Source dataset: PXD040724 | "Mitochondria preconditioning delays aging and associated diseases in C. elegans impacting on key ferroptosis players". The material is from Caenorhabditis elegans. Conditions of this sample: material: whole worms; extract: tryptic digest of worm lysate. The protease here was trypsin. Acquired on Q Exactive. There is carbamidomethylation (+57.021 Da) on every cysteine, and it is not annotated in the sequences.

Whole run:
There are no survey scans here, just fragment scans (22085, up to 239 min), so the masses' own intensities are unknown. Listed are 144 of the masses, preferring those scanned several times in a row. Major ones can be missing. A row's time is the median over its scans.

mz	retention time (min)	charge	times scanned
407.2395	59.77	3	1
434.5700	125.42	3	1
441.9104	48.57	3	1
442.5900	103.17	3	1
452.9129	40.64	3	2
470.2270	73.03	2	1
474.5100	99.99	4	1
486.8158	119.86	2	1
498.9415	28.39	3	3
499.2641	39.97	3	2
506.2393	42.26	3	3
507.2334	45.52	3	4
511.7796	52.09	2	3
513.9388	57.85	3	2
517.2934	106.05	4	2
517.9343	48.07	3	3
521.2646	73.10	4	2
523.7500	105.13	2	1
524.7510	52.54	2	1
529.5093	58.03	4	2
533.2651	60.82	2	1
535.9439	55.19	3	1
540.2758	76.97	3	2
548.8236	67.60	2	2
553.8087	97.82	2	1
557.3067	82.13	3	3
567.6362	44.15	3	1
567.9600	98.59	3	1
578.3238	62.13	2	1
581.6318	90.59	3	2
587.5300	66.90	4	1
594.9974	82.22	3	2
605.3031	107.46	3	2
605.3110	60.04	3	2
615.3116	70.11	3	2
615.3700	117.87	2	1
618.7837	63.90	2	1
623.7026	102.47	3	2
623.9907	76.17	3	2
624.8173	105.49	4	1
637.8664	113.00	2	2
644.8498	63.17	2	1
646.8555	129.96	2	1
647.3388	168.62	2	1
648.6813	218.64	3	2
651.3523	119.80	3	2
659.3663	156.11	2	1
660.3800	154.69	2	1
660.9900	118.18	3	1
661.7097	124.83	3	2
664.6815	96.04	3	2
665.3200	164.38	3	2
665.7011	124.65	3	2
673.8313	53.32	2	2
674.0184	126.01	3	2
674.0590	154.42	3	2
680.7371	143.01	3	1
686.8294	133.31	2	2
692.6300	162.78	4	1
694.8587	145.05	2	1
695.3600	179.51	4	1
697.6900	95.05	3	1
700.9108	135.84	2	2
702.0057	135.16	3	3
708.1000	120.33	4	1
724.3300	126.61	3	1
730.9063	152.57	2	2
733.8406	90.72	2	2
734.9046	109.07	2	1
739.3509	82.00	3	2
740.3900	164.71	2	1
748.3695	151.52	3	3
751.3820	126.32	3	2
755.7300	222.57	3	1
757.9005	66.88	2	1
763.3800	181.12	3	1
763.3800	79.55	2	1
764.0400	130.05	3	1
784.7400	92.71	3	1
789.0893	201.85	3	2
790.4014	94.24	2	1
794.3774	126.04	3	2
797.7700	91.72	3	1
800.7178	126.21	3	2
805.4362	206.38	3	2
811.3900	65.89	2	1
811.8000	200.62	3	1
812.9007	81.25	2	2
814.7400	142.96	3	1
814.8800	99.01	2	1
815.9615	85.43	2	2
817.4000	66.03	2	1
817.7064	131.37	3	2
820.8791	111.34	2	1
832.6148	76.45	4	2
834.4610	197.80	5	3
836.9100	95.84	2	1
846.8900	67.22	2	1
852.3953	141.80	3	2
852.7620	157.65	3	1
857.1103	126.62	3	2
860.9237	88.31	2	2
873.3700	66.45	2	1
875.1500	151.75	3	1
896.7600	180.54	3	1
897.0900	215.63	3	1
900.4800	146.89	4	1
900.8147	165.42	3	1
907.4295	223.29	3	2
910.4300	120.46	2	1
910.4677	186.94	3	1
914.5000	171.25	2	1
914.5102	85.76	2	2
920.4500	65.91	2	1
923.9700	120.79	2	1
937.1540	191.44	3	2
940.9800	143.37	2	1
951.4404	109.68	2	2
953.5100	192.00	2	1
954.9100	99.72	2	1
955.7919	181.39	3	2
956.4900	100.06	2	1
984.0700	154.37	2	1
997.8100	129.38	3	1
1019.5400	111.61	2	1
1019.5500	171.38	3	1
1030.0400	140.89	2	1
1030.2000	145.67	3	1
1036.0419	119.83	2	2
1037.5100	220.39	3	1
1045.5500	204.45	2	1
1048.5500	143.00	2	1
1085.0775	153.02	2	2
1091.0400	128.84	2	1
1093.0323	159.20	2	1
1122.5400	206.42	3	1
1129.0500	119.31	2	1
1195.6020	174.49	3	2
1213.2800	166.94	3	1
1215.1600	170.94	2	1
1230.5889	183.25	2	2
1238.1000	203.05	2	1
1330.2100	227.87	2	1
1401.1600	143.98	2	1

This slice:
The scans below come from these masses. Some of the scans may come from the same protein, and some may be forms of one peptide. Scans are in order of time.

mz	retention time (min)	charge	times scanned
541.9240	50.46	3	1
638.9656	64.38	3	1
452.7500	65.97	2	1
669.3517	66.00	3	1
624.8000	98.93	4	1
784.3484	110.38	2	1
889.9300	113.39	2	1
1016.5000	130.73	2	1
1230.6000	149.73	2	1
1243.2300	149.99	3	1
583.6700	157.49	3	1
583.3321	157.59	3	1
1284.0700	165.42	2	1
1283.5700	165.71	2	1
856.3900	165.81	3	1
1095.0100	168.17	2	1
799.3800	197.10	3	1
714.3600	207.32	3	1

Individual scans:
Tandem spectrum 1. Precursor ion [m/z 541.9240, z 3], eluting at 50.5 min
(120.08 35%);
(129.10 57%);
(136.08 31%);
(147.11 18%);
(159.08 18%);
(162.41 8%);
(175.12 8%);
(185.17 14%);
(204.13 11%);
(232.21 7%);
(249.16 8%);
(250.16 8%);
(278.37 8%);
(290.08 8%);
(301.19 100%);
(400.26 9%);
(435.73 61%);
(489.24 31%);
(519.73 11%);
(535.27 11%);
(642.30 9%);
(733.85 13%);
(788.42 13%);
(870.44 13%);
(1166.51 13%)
Peptide matches: {"SAPEQHCEVWVPGK": "strong"}
Source protein: Peptidase_M13_N domain-containing protein (nep-17, O45569)
Ions assigned: 129.10 y1-H2O, 147.11 y1, 159.08 b2, 204.13 y2, 301.19 y3, 400.26 y4, 489.24 y12^3+

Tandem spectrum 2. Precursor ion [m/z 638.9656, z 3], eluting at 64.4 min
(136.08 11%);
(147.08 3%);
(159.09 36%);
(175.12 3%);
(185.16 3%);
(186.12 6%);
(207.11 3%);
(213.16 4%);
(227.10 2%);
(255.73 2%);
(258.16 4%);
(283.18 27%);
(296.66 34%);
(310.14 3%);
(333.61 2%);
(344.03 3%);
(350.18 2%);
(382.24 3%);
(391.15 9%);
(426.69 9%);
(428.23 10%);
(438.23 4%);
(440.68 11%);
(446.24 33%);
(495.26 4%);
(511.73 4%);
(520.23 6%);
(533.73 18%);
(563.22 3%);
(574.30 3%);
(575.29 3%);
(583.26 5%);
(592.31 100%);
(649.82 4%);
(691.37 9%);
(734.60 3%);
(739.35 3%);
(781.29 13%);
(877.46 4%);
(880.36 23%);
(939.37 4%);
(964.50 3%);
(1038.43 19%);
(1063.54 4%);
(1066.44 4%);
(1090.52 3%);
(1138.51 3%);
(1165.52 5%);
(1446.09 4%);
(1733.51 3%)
Against scan 1, the neutral mass is about 291.12 Da heavier. Shifted by that mass: that scan's y1 to 438.23 (y3 here), y2 to 495.26 (y4 here), y3 to 592.31 (y5 here), y4 to 691.37 (y6 here).
Peptide matches: {"SAPEQHCEVWVPGKYQ": "very strong"}
Source protein: Peptidase_M13_N domain-containing protein (nep-17, O45569)
Ions assigned: 136.08 imm Y, 147.08 y1, 159.09 imm W, 186.12 int. GK, 227.10 int. PE, 283.18 int. PGK, 296.66 y5^2+, 310.14 y2, 382.24 int. VPGK, 438.23 y3, 446.24 int. PGKY, 495.26 y4, 592.31 y5, 691.37 y6, 781.29 int. PEQHCE, 877.46 y7, 939.37 b8, 1038.43 b9

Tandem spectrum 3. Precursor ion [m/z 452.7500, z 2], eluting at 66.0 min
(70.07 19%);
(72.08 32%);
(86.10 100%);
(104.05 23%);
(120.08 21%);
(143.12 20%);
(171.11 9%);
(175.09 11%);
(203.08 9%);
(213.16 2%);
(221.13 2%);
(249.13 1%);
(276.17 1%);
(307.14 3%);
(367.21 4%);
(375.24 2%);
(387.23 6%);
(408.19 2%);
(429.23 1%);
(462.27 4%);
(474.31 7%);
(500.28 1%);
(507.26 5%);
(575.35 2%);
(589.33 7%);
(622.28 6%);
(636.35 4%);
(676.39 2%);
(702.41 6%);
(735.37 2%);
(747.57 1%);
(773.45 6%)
Peptide matches: {"MALDVVTR": "very strong"}
Source protein: Peptidase_M13_N domain-containing protein (nep-17, O45569)
Ions assigned: 72.08 imm V, 86.10 imm L/I, 104.05 imm M, 175.09 a2, 203.08 b2, 276.17 y2, 375.24 y3, 387.23 y7^2+, 474.31 y4, 589.33 y5, 702.41 y6, 773.45 y7
Probably co-isolated: GLLDVTCK, 2+, precursor 453.24. Ions: 171.11 b2, 307.14 y2, 408.19 y3, 507.26 y4, 622.28 y5, 735.37 y6

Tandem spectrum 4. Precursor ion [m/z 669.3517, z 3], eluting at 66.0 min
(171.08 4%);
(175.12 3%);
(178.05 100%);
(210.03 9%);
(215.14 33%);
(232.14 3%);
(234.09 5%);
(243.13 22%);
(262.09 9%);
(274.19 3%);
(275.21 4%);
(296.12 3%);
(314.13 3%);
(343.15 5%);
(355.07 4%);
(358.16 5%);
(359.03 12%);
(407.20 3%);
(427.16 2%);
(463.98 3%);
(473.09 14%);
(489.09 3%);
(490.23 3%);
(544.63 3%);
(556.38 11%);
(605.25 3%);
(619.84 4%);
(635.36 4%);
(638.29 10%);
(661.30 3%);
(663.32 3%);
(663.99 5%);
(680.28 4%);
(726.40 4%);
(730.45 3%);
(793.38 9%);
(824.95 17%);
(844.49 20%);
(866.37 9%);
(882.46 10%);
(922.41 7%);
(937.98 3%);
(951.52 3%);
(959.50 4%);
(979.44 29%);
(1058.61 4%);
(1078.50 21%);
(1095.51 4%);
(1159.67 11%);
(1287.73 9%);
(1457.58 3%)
Peptide matches: {"LEDPTYQTTINSSPALKK": "very strong"}
Source protein: Peptidase_M13_N domain-containing protein (nep-17, O45569)
Ions assigned: 215.14 a2, 243.13 b2, 275.21 y2, 296.12 int. DPT-H2O, 314.13 int. DPT, 358.16 b3, 490.23 int. PTYQ, 556.38 y5, 635.36 y12-H2O^2+, 730.45 y7, 824.95 y15^2+, 844.49 y8, 882.46 y16^2+, 937.98 y17-H2O^2+, 1058.61 y10, 1159.67 y11, 1287.73 y12

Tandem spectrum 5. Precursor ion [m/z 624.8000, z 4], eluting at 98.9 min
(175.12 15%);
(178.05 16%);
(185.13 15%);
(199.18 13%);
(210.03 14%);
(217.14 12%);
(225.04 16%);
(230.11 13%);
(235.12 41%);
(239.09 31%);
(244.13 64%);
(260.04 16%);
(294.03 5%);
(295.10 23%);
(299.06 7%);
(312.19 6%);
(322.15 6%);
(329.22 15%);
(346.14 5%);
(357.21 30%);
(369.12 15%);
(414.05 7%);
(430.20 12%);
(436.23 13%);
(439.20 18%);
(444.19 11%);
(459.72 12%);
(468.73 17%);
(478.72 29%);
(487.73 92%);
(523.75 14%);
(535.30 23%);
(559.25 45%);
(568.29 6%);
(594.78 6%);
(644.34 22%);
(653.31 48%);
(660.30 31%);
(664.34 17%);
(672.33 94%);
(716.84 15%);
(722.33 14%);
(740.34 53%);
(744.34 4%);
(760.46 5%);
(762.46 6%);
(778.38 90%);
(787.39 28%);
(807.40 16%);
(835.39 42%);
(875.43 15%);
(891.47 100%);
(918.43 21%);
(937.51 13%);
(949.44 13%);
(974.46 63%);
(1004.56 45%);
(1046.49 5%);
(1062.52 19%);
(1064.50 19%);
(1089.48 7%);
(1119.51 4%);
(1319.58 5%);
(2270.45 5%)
Peptide matches: {"RTDDALYTQIMVDPHSPSMYR": "very strong"}
Source protein: Peptidase_M13_N domain-containing protein (nep-17, O45569)
Ions assigned: 175.12 y1, 185.13 int. AL, 230.11 int. TQ, 235.12 y3^2+, 322.15 int. PHS, 346.14 int. MVD, 430.20 y7-H2O^2+, 439.20 y7^2+, 459.72 b8-H2O^2+, 468.73 b8^2+, 478.72 y8-H2O^2+, 487.73 y8^2+, 523.75 b9-H2O^2+, 559.25 b5, 594.78 y10^2+, 644.34 a6, 653.31 y5, 660.30 y11^2+, 672.33 b6, 716.84 y12^2+, 722.33 y6-H2O, 740.34 y6, 807.40 a7, 835.39 b7, 918.43 b8-H2O, 974.46 y8, 1046.49 b9-H2O, 1064.50 b9, 1089.48 y9, 1319.58 y11

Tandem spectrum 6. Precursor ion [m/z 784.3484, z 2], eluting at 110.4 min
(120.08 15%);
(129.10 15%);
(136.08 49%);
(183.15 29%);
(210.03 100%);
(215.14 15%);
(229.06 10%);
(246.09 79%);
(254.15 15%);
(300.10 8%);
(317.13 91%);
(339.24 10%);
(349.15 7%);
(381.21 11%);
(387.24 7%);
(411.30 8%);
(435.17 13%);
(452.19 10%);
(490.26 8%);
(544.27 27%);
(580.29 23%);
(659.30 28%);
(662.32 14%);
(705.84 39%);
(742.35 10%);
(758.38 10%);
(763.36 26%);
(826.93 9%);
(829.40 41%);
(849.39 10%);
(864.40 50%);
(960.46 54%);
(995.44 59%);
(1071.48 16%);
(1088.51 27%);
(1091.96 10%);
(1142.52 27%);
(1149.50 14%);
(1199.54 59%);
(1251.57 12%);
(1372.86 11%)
Peptide matches: {"MNAYQMAVDYYAK": "very strong"}
Source protein: Peptidase_M13_N domain-containing protein (nep-17, O45569)
Ions assigned: 129.10 y1-H2O, 136.08 imm Y, 229.06 b2-NH3, 246.09 b2, 300.10 b3-NH3, 317.13 b3, 349.15 int. NAY, 381.21 y3, 544.27 y4, 659.30 y5, 758.38 y6, 829.40 y7, 960.46 y8, 1071.48 y9-NH3, 1088.51 y9, 1251.57 y10
Probably co-isolated: VGPLGFMTTGDEVSR, 2+, precursor 783.38. Ions: 254.15 b3, 490.26 y4, 864.40 y8, 995.44 y9, 1199.54 y11

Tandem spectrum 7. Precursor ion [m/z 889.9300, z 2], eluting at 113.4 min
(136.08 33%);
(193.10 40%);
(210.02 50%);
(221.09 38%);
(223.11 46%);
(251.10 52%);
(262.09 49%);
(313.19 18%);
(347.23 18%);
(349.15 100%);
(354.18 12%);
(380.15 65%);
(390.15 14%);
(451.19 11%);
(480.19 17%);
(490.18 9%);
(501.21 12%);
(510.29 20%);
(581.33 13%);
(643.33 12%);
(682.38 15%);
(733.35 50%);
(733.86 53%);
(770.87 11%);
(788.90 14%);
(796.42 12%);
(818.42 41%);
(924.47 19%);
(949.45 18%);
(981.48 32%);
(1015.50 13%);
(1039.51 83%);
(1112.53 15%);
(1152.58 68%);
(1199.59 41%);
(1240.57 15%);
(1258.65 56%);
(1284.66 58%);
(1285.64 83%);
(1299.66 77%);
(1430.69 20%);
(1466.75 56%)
Peptide matches: {"GYQMFIDQNTAYLSK": "very strong"}
Source protein: Peptidase_M13_N domain-containing protein (nep-17, O45569)
Ions assigned: 136.08 imm Y, 193.10 a2, 221.09 b2, 347.23 y3, 349.15 b3, 480.19 b4, 510.29 y4, 581.33 y5, 682.38 y6, 770.87 y13-H2O^2+, 796.42 y7, 924.47 y8, 1039.51 y9, 1152.58 y10, 1299.66 y11, 1430.69 y12

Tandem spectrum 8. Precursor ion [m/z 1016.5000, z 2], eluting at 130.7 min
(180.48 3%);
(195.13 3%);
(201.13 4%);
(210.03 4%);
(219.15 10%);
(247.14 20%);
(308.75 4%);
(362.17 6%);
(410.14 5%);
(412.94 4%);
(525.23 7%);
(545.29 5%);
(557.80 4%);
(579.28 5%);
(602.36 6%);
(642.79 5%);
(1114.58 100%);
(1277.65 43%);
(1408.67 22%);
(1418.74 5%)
Peptide matches: {"VFVDYMYPTAQDVTNIR": "strong"}
Source protein: Peptidase_M13_N domain-containing protein (nep-17, O45569)
Ions assigned: 201.13 int. VT, 219.15 a2, 247.14 b2, 362.17 int. FVD, 410.14 int. DYM, 525.23 int. FVDY, 557.80 y10^2+, 602.36 y5, 1114.58 y10, 1277.65 y11, 1408.67 y12

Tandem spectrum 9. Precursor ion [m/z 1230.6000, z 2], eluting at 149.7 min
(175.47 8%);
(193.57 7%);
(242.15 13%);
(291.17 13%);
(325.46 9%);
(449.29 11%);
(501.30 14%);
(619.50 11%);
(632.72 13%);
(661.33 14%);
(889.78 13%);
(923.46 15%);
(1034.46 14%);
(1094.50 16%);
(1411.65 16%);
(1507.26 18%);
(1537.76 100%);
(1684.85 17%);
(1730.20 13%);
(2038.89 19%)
Peptide matches: {"VYGTIQNFPAFQTAFNCPLGSK": "weak"}
Source protein: Peptidase_M13_N domain-containing protein (nep-17, O45569), if the peptide is right
Ions assigned: 242.15 int. IQ, 291.17 y3, 501.30 y5, 661.33 y6, 923.46 b8, 1537.76 y14, 1684.85 y15

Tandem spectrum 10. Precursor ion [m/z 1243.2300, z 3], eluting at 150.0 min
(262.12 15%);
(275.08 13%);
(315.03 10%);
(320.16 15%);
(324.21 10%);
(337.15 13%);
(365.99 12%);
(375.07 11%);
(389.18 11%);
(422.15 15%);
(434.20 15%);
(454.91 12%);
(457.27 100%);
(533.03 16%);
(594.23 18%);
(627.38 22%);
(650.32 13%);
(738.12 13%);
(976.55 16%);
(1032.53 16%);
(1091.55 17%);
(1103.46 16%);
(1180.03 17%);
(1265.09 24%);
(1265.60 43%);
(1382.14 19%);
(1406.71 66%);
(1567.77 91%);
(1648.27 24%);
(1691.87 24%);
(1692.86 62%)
Peptide matches: {"TAFNCPSSTYAPDNHCNVWVSDIDTTFGLPNVK": "strong"}
Source protein: Peptidase_M13_N domain-containing protein (nep-17, O45569)
Ions assigned: 320.16 b3, 422.15 int. FNC, 434.20 b4, 457.27 y4, 594.23 b5, 627.38 y6, 976.55 y9, 1103.46 b19-NH3^2+, 1406.71 y13, 1691.87 y15

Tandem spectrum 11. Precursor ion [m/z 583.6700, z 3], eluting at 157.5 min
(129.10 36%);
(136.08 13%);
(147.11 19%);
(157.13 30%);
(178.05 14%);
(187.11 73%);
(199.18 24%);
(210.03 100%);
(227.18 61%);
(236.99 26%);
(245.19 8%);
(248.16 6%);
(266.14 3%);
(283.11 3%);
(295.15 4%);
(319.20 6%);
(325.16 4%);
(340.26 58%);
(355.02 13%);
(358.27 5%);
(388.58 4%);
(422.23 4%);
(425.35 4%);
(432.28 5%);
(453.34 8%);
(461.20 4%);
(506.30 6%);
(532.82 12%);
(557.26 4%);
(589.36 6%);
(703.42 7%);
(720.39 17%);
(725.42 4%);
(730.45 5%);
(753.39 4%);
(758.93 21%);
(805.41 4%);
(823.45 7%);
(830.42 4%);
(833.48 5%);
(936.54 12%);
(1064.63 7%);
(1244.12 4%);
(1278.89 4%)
Peptide matches: {"DVQDIIKLDYLLATK with an M+1 precursor": "very strong"}
Source protein: Peptidase_M13_N domain-containing protein (nep-17, O45569)
Ions assigned: 129.10 y1-H2O, 136.08 imm Y, 147.11 y1, 187.11 a2, 248.16 y2, 319.20 y3, 432.28 y4, 532.82 y9^2+, 589.36 y10^2+, 703.42 y12^2+, 758.93 y13-NH3^2+, 823.45 y7, 936.54 y8, 1064.63 y9

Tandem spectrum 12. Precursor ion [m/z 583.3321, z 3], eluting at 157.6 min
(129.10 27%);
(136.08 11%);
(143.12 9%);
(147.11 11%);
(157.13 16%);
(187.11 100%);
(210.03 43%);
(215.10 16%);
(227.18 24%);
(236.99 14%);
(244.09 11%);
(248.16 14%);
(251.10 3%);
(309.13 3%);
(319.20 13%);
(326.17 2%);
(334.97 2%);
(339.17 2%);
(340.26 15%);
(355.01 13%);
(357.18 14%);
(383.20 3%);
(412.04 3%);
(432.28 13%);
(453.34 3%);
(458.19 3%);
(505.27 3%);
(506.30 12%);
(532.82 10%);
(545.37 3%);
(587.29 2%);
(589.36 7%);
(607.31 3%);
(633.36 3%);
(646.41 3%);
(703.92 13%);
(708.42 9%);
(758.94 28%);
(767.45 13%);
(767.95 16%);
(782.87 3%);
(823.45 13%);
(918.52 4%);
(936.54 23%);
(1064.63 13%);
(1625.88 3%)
Peptide matches: {"DVQDIIKLDYLLATK": "very strong"}
Source protein: Peptidase_M13_N domain-containing protein (nep-17, O45569)
Ions assigned: 129.10 y1-H2O, 136.08 imm Y, 147.11 y1, 187.11 a2, 215.10 b2, 227.18 int. II, 244.09 int. QD, 248.16 y2, 319.20 y3, 357.18 int. QDI, 432.28 y4, 458.19 b4, 505.27 int. LDYL, 532.82 y9^2+, 545.37 y5, 589.36 y10^2+, 708.42 y6, 758.94 y13-NH3^2+, 767.45 y13^2+, 767.95 y13^2+ isotope, 823.45 y7, 918.52 y8-H2O, 936.54 y8, 1064.63 y9

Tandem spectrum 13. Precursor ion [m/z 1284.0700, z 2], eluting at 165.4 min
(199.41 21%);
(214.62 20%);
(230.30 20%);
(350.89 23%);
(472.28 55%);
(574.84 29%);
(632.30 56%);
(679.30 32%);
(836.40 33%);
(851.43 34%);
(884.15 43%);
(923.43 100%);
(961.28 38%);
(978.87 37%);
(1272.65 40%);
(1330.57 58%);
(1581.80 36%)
Peptide matches: {"VSFTNMAQCVVN[Deamidated]EYSGFCPLDK": "weak"}
Source protein: Peptidase_M13_N domain-containing protein (nep-17, O45569), if the peptide is right
Ions assigned: 472.28 y4, 632.30 y5, 836.40 y7, 923.43 y8

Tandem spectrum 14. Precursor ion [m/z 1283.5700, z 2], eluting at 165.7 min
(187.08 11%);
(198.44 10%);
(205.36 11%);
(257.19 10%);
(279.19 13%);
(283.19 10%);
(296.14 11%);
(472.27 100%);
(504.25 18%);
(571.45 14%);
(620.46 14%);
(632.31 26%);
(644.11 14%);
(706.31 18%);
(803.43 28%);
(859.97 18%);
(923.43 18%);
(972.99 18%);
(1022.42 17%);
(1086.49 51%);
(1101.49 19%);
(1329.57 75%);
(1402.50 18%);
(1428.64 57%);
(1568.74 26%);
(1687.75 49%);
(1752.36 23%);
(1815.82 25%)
Peptide matches: {"VSFTNMAQCVVNEYSGFCPLDK": "strong"}
Source protein: Peptidase_M13_N domain-containing protein (nep-17, O45569)
Ions assigned: 472.27 y4, 632.31 y5, 706.31 y12-NH3^2+, 923.43 y8, 1022.42 b9-NH3, 1086.49 y9, 1329.57 y11, 1428.64 y12, 1687.75 y14, 1815.82 y15

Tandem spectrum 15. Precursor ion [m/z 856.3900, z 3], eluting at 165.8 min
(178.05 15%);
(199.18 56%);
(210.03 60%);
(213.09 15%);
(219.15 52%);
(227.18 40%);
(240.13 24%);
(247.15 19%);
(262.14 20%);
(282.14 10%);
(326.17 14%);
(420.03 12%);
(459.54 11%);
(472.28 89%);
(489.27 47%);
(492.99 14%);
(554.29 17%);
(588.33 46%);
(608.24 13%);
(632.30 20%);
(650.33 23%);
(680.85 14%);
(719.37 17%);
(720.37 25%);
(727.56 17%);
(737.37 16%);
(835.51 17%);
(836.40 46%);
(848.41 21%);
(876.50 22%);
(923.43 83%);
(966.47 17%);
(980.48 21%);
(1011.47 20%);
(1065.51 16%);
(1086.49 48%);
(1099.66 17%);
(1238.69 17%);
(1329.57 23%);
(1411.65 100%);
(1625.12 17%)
Peptide matches: {"VSFTNMAQCVVNEYSGFCPLDK with an M+1 precursor": "moderate", "VSFTN[Deamidated]MAQCVVNEYSGFCPLDK": "very weak"}
Source protein: Peptidase_M13_N domain-containing protein (nep-17, O45569)
Ions assigned (first sequence): 262.14 y2, 326.17 int. PLD, 472.28 y4, 632.30 y5, 836.40 y7, 923.43 y8, 1086.49 y9, 1329.57 y11

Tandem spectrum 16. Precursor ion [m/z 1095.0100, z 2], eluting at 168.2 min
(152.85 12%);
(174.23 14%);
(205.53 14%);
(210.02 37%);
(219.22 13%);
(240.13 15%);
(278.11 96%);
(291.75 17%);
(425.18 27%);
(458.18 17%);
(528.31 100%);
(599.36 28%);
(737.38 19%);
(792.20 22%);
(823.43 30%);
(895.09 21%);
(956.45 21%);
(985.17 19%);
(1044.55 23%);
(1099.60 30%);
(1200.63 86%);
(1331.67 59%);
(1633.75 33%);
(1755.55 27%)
Peptide matches: {"YNFMDWMTYLSHAPNAVK with an M+1 precursor": "strong"}
Source protein: Peptidase_M13_N domain-containing protein (nep-17, O45569)
Ions assigned: 278.11 b2, 425.18 b3, 528.31 y5, 599.36 y6, 823.43 y8, 1099.60 y10, 1200.63 y11, 1331.67 y12

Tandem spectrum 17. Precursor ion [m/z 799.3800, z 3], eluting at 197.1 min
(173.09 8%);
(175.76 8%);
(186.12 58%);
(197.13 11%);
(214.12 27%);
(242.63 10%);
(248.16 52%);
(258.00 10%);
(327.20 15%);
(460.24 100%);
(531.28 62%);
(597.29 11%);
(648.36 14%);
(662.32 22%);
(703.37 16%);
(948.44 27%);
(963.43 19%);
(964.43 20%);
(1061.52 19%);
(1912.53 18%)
Peptide matches: {"NVISSFQGMIDQLDWMAPDTK": "strong"}
Source protein: Peptidase_M13_N domain-containing protein (nep-17, O45569)
Ions assigned: 173.09 y3-H2O^2+, 186.12 a2, 214.12 b2, 248.16 y2, 327.20 b3, 460.24 y4, 531.28 y5, 662.32 y6, 948.44 y16^2+, 963.43 y8, 964.43 y8 isotope

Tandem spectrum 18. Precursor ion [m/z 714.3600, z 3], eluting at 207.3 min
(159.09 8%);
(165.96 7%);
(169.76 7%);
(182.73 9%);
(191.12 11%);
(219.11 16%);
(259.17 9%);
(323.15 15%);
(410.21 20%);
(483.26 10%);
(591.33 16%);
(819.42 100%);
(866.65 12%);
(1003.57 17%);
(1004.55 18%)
Peptide matches: {"SGVEAYVIGESKTTSQISER": "weak"}
Source protein: Sorting nexin lst-4 (lst-4, Q8I4E2), if the peptide is right
Ions assigned: 819.42 b8

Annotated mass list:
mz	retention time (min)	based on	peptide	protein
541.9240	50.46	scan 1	SAPEQHCEVWVPGK	nep-17
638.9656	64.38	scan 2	SAPEQHCEVWVPGKYQ	nep-17
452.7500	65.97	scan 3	MALDVVTR	nep-17
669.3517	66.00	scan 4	LEDPTYQTTINSSPALKK	nep-17
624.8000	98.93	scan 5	RTDDALYTQIMVDPHSPSMYR	nep-17
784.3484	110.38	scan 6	MNAYQMAVDYYAK	nep-17
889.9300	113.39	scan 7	GYQMFIDQNTAYLSK	nep-17
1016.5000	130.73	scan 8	VFVDYMYPTAQDVTNIR	nep-17
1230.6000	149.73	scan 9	VYGTIQNFPAFQTAFNCPLGSK (uncertain)	nep-17, if the peptide is right
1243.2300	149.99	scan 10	TAFNCPSSTYAPDNHCNVWVSDIDTTFGLPNVK	nep-17
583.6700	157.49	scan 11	DVQDIIKLDYLLATK with an M+1 precursor	nep-17
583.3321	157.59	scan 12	DVQDIIKLDYLLATK	nep-17
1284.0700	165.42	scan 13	VSFTNMAQCVVN[Deamidated]EYSGFCPLDK (uncertain)	nep-17, if the peptide is right
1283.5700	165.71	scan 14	VSFTNMAQCVVNEYSGFCPLDK	nep-17
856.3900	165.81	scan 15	VSFTNMAQCVVNEYSGFCPLDK with an M+1 precursor (uncertain)	nep-17
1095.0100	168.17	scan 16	YNFMDWMTYLSHAPNAVK with an M+1 precursor	nep-17
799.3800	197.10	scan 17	NVISSFQGMIDQLDWMAPDTK	nep-17
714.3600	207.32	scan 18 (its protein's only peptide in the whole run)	SGVEAYVIGESKTTSQISER (uncertain)	lst-4, if the peptide is right (rests on one peptide)

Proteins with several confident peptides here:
- Scans 1, 2, 3, 4, 5, 6, 7, 8, 10, 11, 12, 14, 15, 16 and 17: 13 peptides of Peptidase_M13_N domain-containing protein (nep-17, O45569). These scans cover residues 314-328, 689-710, 815-847, 866-878, 919-936, 1026-1040, 1058-1065, 1122-1139, 1246-1262, 1271-1291, 1531-1551 and 1574-1589 of its 1589 residues. Scans 9 and 13 may belong here too.